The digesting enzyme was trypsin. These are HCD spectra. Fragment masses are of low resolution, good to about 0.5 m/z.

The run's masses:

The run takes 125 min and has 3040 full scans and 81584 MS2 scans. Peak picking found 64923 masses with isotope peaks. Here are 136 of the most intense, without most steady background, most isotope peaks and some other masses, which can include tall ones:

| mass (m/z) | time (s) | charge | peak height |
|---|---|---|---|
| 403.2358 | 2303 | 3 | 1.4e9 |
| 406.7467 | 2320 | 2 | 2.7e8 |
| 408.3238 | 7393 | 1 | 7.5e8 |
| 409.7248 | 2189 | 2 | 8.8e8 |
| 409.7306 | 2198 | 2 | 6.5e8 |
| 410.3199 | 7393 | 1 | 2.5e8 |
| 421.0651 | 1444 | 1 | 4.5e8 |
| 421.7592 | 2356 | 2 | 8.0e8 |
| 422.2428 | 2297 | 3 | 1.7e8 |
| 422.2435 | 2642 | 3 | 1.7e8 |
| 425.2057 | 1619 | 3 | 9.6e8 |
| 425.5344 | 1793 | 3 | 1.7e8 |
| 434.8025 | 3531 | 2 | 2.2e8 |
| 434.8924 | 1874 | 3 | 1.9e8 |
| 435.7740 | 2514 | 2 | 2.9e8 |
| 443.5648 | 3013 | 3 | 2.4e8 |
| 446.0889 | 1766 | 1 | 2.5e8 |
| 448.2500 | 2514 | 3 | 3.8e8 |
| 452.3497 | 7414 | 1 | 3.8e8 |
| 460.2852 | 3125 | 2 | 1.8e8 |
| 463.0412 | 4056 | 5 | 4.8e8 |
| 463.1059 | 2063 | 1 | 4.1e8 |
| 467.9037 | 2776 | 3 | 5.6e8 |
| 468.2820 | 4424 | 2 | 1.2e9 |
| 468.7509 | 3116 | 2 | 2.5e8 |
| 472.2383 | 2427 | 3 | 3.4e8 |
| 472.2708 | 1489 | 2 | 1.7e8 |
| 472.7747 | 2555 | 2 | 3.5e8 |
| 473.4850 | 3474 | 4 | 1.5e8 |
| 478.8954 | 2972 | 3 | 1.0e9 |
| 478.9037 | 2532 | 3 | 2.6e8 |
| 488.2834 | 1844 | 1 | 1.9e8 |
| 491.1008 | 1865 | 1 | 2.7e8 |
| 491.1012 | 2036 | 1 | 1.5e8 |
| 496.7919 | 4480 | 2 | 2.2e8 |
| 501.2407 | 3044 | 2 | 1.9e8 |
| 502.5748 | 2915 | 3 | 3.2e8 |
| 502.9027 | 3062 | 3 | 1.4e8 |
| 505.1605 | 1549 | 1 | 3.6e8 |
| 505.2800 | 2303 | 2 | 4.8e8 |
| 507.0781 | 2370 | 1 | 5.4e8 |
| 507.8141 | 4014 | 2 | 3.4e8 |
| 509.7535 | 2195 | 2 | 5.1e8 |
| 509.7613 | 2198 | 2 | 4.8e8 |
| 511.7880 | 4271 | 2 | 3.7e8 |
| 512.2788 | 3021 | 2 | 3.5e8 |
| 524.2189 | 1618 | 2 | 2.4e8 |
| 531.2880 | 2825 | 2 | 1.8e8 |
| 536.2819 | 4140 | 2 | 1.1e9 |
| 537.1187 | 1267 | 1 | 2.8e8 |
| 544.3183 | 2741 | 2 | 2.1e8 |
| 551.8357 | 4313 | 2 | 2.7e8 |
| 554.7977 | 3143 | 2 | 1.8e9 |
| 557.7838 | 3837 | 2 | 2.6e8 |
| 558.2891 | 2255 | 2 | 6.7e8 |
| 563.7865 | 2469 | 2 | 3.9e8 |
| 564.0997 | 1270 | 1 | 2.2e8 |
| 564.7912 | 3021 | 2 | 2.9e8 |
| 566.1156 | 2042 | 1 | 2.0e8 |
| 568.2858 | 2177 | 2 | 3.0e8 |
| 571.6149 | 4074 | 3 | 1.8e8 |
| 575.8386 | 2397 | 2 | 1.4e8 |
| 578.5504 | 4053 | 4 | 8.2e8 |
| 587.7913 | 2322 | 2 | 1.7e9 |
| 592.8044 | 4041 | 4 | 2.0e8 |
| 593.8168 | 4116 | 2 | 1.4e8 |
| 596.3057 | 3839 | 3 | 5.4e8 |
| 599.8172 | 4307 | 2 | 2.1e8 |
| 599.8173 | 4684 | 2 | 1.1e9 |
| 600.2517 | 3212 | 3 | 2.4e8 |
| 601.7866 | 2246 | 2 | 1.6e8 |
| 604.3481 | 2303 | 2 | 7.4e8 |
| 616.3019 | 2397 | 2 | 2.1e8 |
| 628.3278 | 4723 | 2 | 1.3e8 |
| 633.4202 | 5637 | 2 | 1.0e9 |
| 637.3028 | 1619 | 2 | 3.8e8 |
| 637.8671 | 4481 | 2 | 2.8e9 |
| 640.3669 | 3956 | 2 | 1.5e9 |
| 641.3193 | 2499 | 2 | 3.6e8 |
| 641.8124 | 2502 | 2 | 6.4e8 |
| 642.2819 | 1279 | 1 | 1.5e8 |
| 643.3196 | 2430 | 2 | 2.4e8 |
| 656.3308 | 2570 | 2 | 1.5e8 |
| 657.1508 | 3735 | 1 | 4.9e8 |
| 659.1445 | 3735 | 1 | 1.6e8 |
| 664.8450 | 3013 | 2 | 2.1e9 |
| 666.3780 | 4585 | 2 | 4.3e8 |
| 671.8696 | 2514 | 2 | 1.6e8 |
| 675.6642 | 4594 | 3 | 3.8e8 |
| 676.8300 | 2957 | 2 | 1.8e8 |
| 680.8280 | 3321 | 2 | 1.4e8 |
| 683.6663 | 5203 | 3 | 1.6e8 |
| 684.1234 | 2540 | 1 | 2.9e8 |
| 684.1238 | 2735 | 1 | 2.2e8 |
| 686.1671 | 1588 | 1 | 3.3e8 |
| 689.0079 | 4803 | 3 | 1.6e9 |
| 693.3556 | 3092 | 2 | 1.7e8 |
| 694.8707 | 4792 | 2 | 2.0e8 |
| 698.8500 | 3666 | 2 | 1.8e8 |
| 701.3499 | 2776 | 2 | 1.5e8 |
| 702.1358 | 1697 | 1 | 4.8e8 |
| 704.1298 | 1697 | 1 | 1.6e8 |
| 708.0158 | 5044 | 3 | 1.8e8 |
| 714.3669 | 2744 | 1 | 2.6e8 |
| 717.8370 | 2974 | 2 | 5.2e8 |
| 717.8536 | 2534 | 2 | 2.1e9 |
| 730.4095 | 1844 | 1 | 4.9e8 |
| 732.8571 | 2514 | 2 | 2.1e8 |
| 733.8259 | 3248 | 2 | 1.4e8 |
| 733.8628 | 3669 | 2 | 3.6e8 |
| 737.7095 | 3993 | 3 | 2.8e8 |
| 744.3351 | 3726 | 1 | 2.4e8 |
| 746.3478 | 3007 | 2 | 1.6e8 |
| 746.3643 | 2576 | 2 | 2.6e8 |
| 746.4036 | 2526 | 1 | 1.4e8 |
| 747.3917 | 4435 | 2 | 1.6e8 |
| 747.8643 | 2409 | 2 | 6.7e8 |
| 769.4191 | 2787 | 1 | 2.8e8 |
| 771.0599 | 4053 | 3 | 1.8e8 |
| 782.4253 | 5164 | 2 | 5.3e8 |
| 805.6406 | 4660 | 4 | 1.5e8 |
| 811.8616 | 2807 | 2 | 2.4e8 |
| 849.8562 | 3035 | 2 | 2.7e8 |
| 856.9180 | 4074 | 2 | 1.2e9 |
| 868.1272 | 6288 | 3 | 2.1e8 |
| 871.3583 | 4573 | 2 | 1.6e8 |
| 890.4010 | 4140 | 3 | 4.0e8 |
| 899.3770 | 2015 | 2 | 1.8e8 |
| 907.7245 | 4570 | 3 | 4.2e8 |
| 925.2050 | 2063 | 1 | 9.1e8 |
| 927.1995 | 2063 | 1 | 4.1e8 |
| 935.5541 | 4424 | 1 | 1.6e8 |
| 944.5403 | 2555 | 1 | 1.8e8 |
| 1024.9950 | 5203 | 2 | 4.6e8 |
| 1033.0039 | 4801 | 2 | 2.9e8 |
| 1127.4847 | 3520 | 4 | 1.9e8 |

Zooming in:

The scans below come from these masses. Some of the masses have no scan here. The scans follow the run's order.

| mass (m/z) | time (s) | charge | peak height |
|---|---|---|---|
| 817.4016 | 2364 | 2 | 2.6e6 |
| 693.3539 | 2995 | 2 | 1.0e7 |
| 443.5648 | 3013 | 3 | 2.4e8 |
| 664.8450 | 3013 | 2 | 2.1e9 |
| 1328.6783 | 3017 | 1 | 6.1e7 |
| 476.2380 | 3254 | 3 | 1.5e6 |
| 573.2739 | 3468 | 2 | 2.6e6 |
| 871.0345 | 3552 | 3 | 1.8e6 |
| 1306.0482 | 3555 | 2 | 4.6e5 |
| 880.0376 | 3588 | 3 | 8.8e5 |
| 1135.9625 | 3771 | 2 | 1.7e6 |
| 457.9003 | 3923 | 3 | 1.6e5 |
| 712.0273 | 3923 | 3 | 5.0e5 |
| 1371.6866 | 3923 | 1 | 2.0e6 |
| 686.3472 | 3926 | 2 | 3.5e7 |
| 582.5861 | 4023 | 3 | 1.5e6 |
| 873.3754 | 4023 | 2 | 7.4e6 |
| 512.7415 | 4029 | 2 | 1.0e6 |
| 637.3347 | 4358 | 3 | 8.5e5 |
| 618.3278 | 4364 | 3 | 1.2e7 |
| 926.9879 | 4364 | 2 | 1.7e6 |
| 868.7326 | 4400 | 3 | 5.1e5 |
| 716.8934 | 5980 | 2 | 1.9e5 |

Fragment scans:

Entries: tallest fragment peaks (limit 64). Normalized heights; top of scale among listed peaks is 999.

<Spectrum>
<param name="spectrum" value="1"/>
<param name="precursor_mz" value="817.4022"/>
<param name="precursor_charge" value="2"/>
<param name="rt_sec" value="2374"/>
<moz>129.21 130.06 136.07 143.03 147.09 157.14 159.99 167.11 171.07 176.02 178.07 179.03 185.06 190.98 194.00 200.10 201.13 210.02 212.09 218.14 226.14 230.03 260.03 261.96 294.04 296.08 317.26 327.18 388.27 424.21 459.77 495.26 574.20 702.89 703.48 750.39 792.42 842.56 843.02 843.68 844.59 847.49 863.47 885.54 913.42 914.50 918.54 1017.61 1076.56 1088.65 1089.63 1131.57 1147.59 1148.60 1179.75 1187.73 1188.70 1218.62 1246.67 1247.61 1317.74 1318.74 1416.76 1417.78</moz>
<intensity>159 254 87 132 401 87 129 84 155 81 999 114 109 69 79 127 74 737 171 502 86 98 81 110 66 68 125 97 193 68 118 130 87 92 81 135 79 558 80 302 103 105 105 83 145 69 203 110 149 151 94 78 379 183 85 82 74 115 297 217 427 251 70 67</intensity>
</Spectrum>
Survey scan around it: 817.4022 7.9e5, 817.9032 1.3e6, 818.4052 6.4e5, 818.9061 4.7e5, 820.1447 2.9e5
Peak annotations:
ion	m/z
y1-H2O+	129.21
y1-NH3+	130.06
Y immonium	136.07
y1+	147.09
y2-H2O+	200.10
b2-H2O+	212.09
y2+	218.14
b2+	230.03
y3+	317.26
b3+	327.18
y4+	388.27
y12++	702.89
b6+	750.39
b7+	913.42
b7+ isotope	914.50
b8+	1076.56
b9+	1147.59
b9+ isotope	1148.60
y10+	1179.75
a10+	1218.62
b10+	1246.67
b10+ isotope	1247.61
b11+	1317.74
b11+ isotope	1318.74
b12+	1416.76
b12+ isotope	1417.78
Likeliest peptide: DNPQTH[Carbamidomethyl]YYAVAVAK (0.70)

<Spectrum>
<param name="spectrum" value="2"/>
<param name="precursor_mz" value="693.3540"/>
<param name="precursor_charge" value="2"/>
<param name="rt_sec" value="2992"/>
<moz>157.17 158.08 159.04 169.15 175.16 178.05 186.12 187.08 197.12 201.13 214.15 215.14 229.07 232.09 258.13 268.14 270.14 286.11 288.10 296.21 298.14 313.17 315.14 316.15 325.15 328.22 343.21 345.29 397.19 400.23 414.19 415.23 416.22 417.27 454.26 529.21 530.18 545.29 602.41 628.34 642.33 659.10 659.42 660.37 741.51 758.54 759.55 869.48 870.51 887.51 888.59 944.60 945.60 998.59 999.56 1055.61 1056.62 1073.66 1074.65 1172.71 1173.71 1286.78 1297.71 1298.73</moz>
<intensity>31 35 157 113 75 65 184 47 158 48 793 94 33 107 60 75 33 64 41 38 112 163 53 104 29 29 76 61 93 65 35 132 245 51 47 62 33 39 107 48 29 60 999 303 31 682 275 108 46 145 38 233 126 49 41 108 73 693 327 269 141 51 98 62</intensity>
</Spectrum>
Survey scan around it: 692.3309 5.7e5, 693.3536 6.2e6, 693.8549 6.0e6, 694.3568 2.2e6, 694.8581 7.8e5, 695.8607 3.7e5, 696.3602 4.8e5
Peak annotations:
ion	m/z
y1-H2O+	157.17
y1-NH3+	158.08
y1+	175.16
a2+	186.12
b2-NH3+	197.12
b2+	214.15
y2+	232.09
b3-NH3+	296.21
b3+	313.17
y3-NH3+	328.22
y3+	345.29
y4+	416.22
y4+ isotope	417.27
y5+	545.29
y6+	602.41
b5+	628.34
y7-NH3+	642.33
y7+	659.42
y7+ isotope	660.37
y8-NH3+	741.51
y8+	758.54
y8+ isotope	759.55
y9-H2O+	869.48
y9+	887.51
y9+ isotope	888.59
y10-H2O+	1055.61
y10+	1073.66
y10+ isotope	1074.65
y11+	1172.71
y11+ isotope	1173.71
y12+	1286.78
Likeliest peptide: VNVE[Carbamidomethyl]EVGGEALGR (0.70)

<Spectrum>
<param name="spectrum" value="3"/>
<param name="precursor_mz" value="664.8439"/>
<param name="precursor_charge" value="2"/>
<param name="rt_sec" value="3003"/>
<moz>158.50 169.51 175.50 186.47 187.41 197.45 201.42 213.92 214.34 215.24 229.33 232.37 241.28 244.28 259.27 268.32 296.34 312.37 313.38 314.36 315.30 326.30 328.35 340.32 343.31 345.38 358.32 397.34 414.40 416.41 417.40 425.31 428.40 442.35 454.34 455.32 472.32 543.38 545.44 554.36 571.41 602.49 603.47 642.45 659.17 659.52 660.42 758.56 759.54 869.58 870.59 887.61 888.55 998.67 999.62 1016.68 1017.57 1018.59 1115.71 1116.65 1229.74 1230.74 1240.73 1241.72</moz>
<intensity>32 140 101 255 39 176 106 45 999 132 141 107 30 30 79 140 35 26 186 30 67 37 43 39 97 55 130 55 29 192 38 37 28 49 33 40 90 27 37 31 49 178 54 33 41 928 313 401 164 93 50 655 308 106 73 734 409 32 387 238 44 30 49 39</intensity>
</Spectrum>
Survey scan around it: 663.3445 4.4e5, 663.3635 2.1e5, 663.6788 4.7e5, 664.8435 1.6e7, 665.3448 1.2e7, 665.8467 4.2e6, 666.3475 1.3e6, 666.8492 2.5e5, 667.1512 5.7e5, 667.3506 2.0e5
Peak annotations:
ion	m/z
b2+	214.34
y2+	232.37
b3-NH3+	296.34
b3+	313.38
y3-NH3+	328.35
y3+	345.38
a4+	414.40
y4+	416.41
y4+ isotope	417.40
b4-NH3+	425.31
b4+	442.35
a5+	543.38
y5+	545.44
b5-NH3+	554.36
b5+	571.41
y6+	602.49
y6+ isotope	603.47
y7+	659.52
y7+ isotope	660.42
y8+	758.56
y8+ isotope	759.54
y9-H2O+	869.58
y9+	887.61
y9+ isotope	888.55
y10-H2O+	998.67
y10+	1016.68
y10+ isotope	1017.57
y11+	1115.71
y11+ isotope	1116.65
y12+	1229.74
y12+ isotope	1230.74
Likeliest peptide: VNVEEVGGEALGR (0.99)

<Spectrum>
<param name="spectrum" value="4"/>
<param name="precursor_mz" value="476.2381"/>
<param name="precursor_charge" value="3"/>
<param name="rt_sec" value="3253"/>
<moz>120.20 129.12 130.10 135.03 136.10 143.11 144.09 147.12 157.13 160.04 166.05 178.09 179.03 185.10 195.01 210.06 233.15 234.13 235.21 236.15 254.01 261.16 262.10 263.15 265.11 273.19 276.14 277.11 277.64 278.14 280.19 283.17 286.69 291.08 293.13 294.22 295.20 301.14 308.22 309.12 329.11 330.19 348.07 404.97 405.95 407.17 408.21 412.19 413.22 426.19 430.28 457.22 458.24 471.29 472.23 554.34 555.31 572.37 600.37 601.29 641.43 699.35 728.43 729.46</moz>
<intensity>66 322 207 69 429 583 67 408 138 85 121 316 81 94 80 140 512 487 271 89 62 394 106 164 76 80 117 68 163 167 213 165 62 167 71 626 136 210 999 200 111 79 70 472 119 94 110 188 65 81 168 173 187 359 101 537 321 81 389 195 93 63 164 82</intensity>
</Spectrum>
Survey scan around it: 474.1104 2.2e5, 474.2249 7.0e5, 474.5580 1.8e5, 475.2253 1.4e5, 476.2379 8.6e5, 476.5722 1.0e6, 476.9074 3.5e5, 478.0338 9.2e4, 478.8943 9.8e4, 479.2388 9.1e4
Peak annotations:
ion	m/z
F immonium	120.20
y1-H2O+	129.12
Y immonium	136.10
a1+	143.11
y1+	147.12
a2+	280.19
y2+	294.22
b2+	308.22
y3+	457.22
b3+	471.29
b3+ isotope	472.23
y4+	554.34
b4+	600.37
b4+ isotope	601.29
b5+	699.35
y6+	728.43
y6+ isotope	729.46
Likeliest peptide: [Carbamidomethyl]-LHYEVSSPYFK (0.45); alternatively LH[Carbamidomethyl]YEVSSPYFK (0.30)

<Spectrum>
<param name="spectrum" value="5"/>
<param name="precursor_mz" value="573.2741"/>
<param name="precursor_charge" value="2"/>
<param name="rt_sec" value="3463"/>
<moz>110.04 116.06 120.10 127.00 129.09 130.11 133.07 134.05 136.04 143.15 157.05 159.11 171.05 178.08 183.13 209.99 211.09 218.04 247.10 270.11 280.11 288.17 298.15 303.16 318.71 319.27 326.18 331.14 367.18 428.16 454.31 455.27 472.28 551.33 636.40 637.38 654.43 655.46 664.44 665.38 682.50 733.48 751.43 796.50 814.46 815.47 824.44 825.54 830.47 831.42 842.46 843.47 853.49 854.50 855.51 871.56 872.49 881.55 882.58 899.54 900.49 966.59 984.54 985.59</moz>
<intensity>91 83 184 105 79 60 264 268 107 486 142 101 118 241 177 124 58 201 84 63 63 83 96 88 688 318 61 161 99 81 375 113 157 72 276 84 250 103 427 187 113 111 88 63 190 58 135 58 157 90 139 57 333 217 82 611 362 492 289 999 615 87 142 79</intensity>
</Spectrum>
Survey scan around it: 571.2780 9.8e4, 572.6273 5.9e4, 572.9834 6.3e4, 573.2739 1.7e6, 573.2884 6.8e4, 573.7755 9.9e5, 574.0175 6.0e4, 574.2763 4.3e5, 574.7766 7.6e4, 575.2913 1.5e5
Peak annotations:
ion	m/z
y1-H2O+	116.06
y1+	134.05
W immonium	159.11
y2+	247.10
a2+	288.17
b2-H2O+	298.15
b3-H2O+	454.31
b3+	472.28
b4-H2O+	551.33
b5-H2O+	664.44
b5+	682.50
b6-H2O+	824.44
y7+	830.47
y7+ isotope	831.42
b6+	842.46
b6+ isotope	843.47
b7+	899.54
b7+ isotope	900.49
Likeliest peptide: EWRPIC[Carbamidomethyl]GID (0.99)

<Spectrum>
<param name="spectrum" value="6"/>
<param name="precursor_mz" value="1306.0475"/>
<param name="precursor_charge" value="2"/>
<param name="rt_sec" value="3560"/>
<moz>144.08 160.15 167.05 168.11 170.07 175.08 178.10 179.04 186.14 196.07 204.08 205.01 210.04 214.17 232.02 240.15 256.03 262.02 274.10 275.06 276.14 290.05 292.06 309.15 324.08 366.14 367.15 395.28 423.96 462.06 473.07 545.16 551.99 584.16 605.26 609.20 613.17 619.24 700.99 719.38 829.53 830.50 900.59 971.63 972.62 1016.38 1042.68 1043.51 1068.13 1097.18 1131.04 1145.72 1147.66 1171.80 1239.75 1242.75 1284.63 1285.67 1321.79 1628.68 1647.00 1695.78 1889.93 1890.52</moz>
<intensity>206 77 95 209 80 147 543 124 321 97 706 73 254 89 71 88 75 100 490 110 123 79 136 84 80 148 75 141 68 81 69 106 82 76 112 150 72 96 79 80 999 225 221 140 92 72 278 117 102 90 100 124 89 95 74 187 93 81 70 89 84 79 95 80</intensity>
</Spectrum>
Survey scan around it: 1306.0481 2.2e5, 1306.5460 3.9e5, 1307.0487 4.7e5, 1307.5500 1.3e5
Peak annotations:
ion	m/z
b3+	395.28
b5+	609.20
y7+	829.53
y7+ isotope	830.50
y8+	900.59
y9+	971.63
y9+ isotope	972.62
y10+	1042.68
y10+ isotope	1043.51
y11+	1171.80
y12+	1242.75
y15+	1647.00
y17+	1889.93
Likeliest peptide: M[Oxidation]SC[Carbamidomethyl]VDINEC[Carbamidomethyl]DEAEAAAPLC[Carbamidomethyl]VNAR (0.99)

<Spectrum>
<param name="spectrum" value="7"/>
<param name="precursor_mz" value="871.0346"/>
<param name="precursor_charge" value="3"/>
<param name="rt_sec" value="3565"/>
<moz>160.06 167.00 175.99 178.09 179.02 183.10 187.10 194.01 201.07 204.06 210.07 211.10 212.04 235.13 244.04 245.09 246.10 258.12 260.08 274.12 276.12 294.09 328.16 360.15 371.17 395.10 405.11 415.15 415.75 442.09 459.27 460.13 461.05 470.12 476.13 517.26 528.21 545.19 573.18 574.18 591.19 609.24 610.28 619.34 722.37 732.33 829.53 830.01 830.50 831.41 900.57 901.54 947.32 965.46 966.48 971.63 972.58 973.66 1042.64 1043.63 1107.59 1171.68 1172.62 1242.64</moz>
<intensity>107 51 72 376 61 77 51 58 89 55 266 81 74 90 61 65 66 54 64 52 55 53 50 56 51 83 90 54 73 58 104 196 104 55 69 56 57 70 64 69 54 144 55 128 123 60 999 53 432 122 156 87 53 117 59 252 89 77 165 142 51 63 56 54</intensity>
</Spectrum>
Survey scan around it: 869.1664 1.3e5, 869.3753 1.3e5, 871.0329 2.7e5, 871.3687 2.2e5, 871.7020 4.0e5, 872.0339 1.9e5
Same neutral mass as scan 6, at another charge and at about the same time. Recurring here: scan 6's b3+, b5+, y7+, y8+, y9+, y10+, y11+ and y12+.
Peak annotations:
ion	m/z
b2+	235.13
y2+	246.10
y3+	360.15
b3+	395.10
y4+	459.27
b5-H2O+	591.19
b5+	609.24
b5+ isotope	610.28
y5+	619.34
b6+	722.37
y6+	732.33
y7+	829.53
y8+	900.57
y8+ isotope	901.54
b8+	965.46
b8+ isotope	966.48
y9+	971.63
y9+ isotope	972.58
y10+	1042.64
y11+	1171.68
y11+ isotope	1172.62
y12+	1242.64
Likeliest peptide: M[Oxidation]SC[Carbamidomethyl]VDINEC[Carbamidomethyl]DEAEAAAPLC[Carbamidomethyl]VNAR (0.99)

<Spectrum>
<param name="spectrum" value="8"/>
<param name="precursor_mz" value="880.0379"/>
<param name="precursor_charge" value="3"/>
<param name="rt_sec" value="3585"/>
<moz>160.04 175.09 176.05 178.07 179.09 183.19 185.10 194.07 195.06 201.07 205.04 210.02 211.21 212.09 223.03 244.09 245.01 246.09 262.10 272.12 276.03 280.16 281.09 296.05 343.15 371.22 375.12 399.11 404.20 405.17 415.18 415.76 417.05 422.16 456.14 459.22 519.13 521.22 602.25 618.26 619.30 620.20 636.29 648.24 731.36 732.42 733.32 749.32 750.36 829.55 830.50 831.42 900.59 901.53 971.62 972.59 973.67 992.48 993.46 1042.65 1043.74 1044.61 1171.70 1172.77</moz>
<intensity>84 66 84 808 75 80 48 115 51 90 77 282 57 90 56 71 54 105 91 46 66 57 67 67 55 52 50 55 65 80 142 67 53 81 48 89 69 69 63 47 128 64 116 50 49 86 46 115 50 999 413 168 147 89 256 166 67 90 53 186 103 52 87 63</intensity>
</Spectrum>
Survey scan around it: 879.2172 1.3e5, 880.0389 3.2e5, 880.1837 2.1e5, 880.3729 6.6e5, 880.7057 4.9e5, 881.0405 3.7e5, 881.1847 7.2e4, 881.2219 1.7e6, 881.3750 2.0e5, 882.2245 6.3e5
Relative to scan 7, the neutral mass is about 27.01 Da heavier. Recurring here: scan 7's y4+, y5+, y6+, y7+, y8+, y9+, y10+ and y11+. Shifted by that mass: scan 7's b2+ to 262.10, b3+ to 422.16, b5+ to 636.29, b6+ to 749.32, b8+ to 992.48.
Peak annotations:
ion	m/z
b1+	175.09
b2-H2O+	244.09
y2+	246.09
b2+	262.10
b3-H2O+	404.20
b3-NH3+	405.17
b3+	422.16
y4+	459.22
b4+	521.22
b5-H2O+	618.26
y5+	619.30
y5+ isotope	620.20
b5+	636.29
b6-H2O+	731.36
y6+	732.42
y6+ isotope	733.32
b6+	749.32
b6+ isotope	750.36
y7+	829.55
y7+ isotope	830.50
y8+	900.59
y8+ isotope	901.53
y9+	971.62
y9+ isotope	972.59
b8+	992.48
b8+ isotope	993.46
y10+	1042.65
y10+ isotope	1043.74
y11+	1171.70
y11+ isotope	1172.77
Likeliest peptide: [Carbamyl]-MSC[Carbamidomethyl]VDINEC[Carbamidomethyl]DEAEAAAPLC[Carbamidomethyl]VNAR (0.85)

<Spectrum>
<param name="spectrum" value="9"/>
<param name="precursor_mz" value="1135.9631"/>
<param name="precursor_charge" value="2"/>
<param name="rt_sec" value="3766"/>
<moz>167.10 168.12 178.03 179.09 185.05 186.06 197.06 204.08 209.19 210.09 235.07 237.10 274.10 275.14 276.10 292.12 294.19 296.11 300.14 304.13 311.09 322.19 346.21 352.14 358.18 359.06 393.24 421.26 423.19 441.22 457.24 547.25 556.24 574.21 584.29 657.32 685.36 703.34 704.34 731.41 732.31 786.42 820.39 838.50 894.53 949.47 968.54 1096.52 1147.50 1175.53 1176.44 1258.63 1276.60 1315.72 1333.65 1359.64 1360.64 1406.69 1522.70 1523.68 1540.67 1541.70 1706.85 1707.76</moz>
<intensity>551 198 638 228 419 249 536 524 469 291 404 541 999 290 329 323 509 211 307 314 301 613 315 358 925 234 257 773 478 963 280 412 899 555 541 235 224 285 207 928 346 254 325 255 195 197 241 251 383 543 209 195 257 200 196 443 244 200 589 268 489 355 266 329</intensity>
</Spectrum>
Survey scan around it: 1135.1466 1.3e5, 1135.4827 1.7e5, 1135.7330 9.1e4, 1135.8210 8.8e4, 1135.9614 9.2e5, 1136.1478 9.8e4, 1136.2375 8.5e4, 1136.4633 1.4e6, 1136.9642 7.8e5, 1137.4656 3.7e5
Peak annotations:
ion	m/z
y2+	311.09
b3+	358.18
b3+ isotope	359.06
y3-NH3+	393.24
b4-H2O+	441.22
y4+	547.25
b5-H2O+	556.24
b5+	574.21
b6-H2O+	685.36
b6+	703.34
y6+	731.41
y6+ isotope	732.31
a7+	838.50
y7+	894.53
y9+	1096.52
b10+	1175.53
b10+ isotope	1176.44
b11-H2O+	1258.63
b11+	1276.60
b13+	1540.67
b13+ isotope	1541.70
b15-H2O+	1706.85
b15-H2O+ isotope	1707.76
Likeliest peptide: C[Pyro-carbamidomethyl]LTTDEYDGHTTYPSHVYE (0.70)

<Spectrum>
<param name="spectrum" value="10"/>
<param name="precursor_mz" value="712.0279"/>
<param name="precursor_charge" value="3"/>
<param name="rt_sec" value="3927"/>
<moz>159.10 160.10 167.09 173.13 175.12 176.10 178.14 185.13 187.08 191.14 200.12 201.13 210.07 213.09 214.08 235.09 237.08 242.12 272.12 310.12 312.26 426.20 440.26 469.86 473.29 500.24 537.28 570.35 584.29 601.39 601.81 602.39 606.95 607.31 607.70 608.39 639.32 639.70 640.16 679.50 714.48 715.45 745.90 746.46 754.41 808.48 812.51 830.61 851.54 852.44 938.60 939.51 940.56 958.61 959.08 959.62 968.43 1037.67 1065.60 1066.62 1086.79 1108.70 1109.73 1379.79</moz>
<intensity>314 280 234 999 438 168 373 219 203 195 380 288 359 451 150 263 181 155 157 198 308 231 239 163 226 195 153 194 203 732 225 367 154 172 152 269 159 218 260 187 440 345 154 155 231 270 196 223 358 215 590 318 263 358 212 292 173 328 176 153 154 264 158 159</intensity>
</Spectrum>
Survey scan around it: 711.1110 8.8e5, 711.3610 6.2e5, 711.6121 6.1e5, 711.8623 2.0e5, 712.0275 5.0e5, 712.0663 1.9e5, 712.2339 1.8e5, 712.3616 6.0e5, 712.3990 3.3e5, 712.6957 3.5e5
Peak annotations:
ion	m/z
y1+	175.12
a2+	191.14
y2+	272.12
y3-NH3+	312.26
y9++	469.86
y5+	473.29
y6+	601.39
y18+++	607.31
y19+++	639.70
y7+	714.48
y15++	754.41
b8-H2O+	808.48
y8+	851.54
y8+ isotope	852.44
y9+	938.60
y9+ isotope	939.51
y19++	958.61
y10+	1037.67
y11+	1108.70
y11+ isotope	1109.73
y14+	1379.79
Likeliest peptide: FAPPDVQAAEAVSHIQSGGPR (0.99)

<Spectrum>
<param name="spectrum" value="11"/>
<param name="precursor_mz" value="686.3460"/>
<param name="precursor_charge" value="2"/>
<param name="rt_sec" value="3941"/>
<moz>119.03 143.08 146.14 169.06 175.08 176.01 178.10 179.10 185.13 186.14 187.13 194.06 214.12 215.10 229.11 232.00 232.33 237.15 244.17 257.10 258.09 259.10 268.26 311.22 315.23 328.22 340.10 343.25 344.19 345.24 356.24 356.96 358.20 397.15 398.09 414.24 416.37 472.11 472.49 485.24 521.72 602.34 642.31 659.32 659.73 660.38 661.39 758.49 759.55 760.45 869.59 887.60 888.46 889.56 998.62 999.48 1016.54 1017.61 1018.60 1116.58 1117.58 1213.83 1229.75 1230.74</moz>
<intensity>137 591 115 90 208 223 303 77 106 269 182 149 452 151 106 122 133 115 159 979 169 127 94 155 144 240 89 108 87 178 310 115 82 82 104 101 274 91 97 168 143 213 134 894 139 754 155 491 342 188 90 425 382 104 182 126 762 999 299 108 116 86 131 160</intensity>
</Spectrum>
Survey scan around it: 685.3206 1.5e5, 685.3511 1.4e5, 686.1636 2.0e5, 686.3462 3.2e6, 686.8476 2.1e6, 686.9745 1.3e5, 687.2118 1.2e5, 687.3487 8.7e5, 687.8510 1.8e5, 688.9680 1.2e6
Relative to scan 3, the neutral mass is about 43.00 Da heavier. Recurring here: scan 3's y3+, y4+, y6+, y7+, y8+, y9+, y10+ and y12+. Shifted by that mass: scan 3's b2+ to 257.10, b3+ to 356.24, b4+ to 485.24.
Peak annotations:
ion	m/z
b1+	143.08
y1+	175.08
y2-H2O+	214.12
a2+	229.11
b2+	257.10
a3+ or y3-NH3+	328.22
y3+	345.24
b3+	356.24
y4+	416.37
b4+	485.24
y6+	602.34
y7-NH3+	642.31
y7+	659.32
y8+	758.49
y9+	887.60
y10+	1016.54
y12+	1229.75
Likeliest peptide: [Carbamyl]-VNVEEVGGEALGR (0.90)

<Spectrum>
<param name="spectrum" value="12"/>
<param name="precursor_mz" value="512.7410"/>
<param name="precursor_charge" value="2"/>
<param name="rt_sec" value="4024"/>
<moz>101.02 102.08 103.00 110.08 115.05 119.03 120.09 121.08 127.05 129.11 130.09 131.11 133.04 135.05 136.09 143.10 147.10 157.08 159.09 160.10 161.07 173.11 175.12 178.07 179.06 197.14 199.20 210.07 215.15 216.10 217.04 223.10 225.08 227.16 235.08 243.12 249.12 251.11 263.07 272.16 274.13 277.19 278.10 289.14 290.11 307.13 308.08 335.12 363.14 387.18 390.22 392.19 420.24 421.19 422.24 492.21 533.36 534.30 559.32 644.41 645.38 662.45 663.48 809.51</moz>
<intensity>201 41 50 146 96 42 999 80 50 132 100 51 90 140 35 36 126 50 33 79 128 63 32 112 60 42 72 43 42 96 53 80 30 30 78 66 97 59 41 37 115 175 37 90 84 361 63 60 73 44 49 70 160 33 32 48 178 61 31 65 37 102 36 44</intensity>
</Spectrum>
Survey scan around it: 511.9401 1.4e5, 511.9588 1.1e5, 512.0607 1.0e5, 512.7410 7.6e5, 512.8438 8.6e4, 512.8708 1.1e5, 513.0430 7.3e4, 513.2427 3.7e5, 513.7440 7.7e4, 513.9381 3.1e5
Peak annotations:
ion	m/z
b1+	101.02
F immonium	120.09
y1-H2O+	129.11
y1+	147.10
b2+	216.10
y2-H2O+	289.14
y2+	307.13
a3+	335.12
b3+	363.14
y3+	420.24
y3+ isotope	421.19
b4+	492.21
y4+	533.36
y4+ isotope	534.30
y5-H2O+	644.41
y5+	662.45
y5+ isotope	663.48
y6+	809.51
Likeliest peptide: [Carbamyl]-GDFELLC[Carbamidomethyl]K (0.85)

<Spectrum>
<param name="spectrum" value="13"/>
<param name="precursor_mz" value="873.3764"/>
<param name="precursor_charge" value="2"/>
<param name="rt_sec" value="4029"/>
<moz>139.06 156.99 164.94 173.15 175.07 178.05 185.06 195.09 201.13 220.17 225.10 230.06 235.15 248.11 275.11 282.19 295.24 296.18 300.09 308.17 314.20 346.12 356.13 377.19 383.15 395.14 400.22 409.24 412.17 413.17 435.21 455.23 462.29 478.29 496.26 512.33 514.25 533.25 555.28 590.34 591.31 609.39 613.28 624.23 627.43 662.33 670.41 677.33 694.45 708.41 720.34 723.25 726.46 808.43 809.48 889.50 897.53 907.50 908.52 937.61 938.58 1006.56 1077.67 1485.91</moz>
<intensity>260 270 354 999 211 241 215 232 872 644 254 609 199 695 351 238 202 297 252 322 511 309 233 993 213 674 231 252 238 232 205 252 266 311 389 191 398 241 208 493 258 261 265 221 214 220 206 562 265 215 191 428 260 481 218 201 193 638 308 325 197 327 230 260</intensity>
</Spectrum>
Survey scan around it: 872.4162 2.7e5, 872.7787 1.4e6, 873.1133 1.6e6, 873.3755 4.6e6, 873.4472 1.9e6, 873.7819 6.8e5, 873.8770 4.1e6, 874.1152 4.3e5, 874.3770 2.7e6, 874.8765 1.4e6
Peak annotations:
ion	m/z
a2+	220.17
b2-H2O+	230.06
b2+	248.11
y2+	295.24
b3-H2O+	377.19
b3+	395.14
y4-H2O+	435.21
b4+	555.28
y5+	590.34
y5+ isotope	591.31
y6+	677.33
b6-NH3+	723.25
b13++	726.46
y7+	808.43
y7+ isotope	809.48
y8-H2O+	889.50
y8+	907.50
y8+ isotope	908.52
y9+	1006.56
y10+	1077.67
Likeliest peptide: C[Carbamidomethyl]SFC[Carbamidomethyl]NAVVMSHGTLY (0.99)

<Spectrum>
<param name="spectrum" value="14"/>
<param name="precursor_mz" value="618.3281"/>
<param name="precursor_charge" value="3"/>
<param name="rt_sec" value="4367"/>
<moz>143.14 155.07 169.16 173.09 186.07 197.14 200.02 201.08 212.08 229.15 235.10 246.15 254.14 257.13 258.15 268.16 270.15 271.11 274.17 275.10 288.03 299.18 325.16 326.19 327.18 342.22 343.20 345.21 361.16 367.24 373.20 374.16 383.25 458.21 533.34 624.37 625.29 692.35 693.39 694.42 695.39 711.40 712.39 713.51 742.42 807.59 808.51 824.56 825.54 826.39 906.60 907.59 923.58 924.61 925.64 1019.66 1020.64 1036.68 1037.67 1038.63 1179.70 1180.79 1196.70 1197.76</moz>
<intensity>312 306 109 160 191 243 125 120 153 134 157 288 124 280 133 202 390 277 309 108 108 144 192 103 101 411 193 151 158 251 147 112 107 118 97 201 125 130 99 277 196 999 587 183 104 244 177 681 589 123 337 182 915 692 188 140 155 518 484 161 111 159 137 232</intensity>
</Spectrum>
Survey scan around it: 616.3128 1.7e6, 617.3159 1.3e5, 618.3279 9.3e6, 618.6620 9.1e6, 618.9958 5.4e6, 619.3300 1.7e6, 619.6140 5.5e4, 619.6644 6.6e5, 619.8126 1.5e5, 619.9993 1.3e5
Peak annotations:
ion	m/z
b3+	200.02
a4+ or b6++	229.15
b4+	257.13
y2+	270.15
a5+	342.22
y3+	367.24
y14+++	533.34
y5+	624.37
y6-NH3+	694.42
y6+	711.40
y6+ isotope	712.39
y13++	742.42
y7+	824.56
y8+	923.58
y8+ isotope	924.61
y9-NH3+	1019.66
y9+	1036.68
y10+	1196.70
Likeliest peptide: AGAGLSSLC[Carbamidomethyl]LVLSTRPHN (0.99)

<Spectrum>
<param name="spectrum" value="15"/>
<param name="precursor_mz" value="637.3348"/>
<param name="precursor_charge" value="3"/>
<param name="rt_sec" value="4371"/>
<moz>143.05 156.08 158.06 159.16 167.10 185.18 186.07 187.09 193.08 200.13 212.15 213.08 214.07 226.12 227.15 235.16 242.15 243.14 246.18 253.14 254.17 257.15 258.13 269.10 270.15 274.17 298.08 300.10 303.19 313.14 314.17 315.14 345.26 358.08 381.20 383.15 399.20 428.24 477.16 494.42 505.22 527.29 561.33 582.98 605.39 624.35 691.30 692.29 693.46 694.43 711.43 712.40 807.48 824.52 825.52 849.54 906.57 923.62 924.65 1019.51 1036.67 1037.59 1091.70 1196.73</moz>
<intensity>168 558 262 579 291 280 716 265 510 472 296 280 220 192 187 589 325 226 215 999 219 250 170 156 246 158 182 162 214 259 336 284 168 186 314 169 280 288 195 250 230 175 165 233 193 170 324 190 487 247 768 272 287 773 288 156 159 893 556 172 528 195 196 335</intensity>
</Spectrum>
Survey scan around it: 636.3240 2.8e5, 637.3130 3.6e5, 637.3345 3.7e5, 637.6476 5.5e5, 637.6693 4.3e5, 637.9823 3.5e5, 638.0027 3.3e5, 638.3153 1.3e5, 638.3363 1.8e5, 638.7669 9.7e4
Relative to scan 14, this peptide measures about 57.02 Da heavier. The peaks in common include that scan's y2+, y5+, y6+, y7+, y8+, y9+ and y10+. Moved by the same mass: scan 14's b3+ to 257.15, b4+ to 314.17.
Peak annotations:
ion	m/z
b2+	186.07
y2-NH3+	253.14
b3+	257.15
y2+	270.15
b4+	314.17
b10++	494.42
y5+	624.35
y6-H2O+	693.46
y6+	711.43
y6+ isotope	712.40
y7-NH3+	807.48
y7+	824.52
y7+ isotope	825.52
y8-NH3+	906.57
y8+	923.62
y8+ isotope	924.65
y9+	1036.67
y9+ isotope	1037.59
y10+	1196.73
Likeliest peptide: [Carbamidomethyl]-AGAGLSSLC[Carbamidomethyl]LVLSTRPHN (0.70)

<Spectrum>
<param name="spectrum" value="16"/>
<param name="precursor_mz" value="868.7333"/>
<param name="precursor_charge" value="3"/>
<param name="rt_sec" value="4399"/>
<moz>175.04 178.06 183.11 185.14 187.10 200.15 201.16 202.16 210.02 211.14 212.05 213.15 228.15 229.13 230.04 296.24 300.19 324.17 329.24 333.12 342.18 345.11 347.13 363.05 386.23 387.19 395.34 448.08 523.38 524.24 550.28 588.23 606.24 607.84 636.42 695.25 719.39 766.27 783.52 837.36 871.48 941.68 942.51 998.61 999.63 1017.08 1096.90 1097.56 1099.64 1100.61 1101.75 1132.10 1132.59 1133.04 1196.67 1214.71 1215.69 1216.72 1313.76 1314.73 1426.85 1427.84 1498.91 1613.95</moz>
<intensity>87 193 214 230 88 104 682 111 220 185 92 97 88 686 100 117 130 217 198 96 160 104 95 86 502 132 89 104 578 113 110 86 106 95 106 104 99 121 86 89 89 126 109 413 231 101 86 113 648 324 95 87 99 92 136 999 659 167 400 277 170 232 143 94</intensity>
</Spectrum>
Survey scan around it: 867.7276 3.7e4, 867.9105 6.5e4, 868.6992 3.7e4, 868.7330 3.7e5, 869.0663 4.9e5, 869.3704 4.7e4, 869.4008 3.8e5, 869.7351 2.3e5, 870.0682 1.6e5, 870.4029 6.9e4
Peak annotations:
ion	m/z
a2+	201.16
b2+	229.13
b3-H2O+	324.17
y3+	329.24
b3+	342.18
y4+	386.23
y4+ isotope	387.19
b4-H2O+	395.34
y5+	523.38
y5+ isotope	524.24
y12++	607.84
y6+	636.42
y7+	783.52
y9+	941.68
y10+	998.61
y10+ isotope	999.63
y21++	1096.90
y11+	1099.64
y11+ isotope	1100.61
y22++	1132.10
y12-H2O+	1196.67
y12+	1214.71
y13+	1313.76
y13+ isotope	1314.73
y14+	1426.85
Likeliest peptide: EVIAC[Carbamidomethyl]SDGC[Carbamidomethyl]DALVDTGASFIHGPGR (0.99)

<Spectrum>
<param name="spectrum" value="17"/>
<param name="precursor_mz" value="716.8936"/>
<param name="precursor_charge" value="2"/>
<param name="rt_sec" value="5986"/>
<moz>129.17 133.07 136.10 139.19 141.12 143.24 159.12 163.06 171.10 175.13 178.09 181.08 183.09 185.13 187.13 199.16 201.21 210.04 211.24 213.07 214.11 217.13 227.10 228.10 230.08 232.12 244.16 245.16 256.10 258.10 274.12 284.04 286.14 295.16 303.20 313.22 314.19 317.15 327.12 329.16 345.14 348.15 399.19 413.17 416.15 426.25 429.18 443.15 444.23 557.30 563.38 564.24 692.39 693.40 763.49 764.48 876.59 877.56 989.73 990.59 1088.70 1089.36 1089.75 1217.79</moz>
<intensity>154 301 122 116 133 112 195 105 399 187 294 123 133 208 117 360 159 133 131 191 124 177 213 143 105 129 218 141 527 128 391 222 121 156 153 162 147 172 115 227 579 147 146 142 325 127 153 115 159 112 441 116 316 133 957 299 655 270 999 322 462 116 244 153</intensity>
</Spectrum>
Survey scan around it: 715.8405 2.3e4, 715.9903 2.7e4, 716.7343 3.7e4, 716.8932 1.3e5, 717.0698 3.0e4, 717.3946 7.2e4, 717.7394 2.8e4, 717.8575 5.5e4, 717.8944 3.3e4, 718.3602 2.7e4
Peak annotations:
ion	m/z
y1+	175.13
b2-H2O+	199.16
b2+	217.13
y2+	232.12
b3-H2O+	256.10
b3+	274.12
y3+	303.20
a4+	317.15
b4-H2O+	327.12
b4+	345.14
b5-H2O+	426.25
b5+	444.23
b6+	557.30
y5+	563.38
y5+ isotope	564.24
y6+	692.39
y6+ isotope	693.40
y7+	763.49
y7+ isotope	764.48
y8+	876.59
y8+ isotope	877.56
y9+	989.73
y9+ isotope	990.59
y10+	1088.70
Likeliest peptide: DTGAVLLAEFLAGR (0.99)

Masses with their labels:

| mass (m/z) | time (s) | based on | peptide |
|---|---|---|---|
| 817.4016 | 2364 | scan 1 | DNPQTH[Carbamidomethyl]YYAVAVAK (uncertain) |
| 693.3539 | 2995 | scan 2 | VNVE[Carbamidomethyl]EVGGEALGR (uncertain) |
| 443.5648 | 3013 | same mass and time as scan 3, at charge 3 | VNVEEVGGEALGR |
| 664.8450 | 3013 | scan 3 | VNVEEVGGEALGR |
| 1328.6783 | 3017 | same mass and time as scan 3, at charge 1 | VNVEEVGGEALGR |
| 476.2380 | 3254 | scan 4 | [Carbamidomethyl]-LHYEVSSPYFK (only a guess) |
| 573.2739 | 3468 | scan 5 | EWRPIC[Carbamidomethyl]GID |
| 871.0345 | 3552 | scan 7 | M[Oxidation]SC[Carbamidomethyl]VDINEC[Carbamidomethyl]DEAEAAAPLC[Carbamidomethyl]VNAR |
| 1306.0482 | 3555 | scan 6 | M[Oxidation]SC[Carbamidomethyl]VDINEC[Carbamidomethyl]DEAEAAAPLC[Carbamidomethyl]VNAR |
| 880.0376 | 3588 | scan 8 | [Carbamyl]-MSC[Carbamidomethyl]VDINEC[Carbamidomethyl]DEAEAAAPLC[Carbamidomethyl]VNAR |
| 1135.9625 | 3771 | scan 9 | C[Pyro-carbamidomethyl]LTTDEYDGHTTYPSHVYE (uncertain) |
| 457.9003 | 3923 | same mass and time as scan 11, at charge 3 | [Carbamyl]-VNVEEVGGEALGR |
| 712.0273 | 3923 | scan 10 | FAPPDVQAAEAVSHIQSGGPR |
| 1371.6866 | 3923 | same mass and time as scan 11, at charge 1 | [Carbamyl]-VNVEEVGGEALGR |
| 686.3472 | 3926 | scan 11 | [Carbamyl]-VNVEEVGGEALGR |
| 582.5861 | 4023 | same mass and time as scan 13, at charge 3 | C[Carbamidomethyl]SFC[Carbamidomethyl]NAVVMSHGTLY |
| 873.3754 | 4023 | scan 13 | C[Carbamidomethyl]SFC[Carbamidomethyl]NAVVMSHGTLY |
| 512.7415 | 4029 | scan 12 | [Carbamyl]-GDFELLC[Carbamidomethyl]K |
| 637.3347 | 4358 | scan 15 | [Carbamidomethyl]-AGAGLSSLC[Carbamidomethyl]LVLSTRPHN (uncertain) |
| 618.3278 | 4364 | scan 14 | AGAGLSSLC[Carbamidomethyl]LVLSTRPHN |
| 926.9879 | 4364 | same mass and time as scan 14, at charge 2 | AGAGLSSLC[Carbamidomethyl]LVLSTRPHN |
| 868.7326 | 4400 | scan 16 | EVIAC[Carbamidomethyl]SDGC[Carbamidomethyl]DALVDTGASFIHGPGR |
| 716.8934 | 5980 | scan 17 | DTGAVLLAEFLAGR |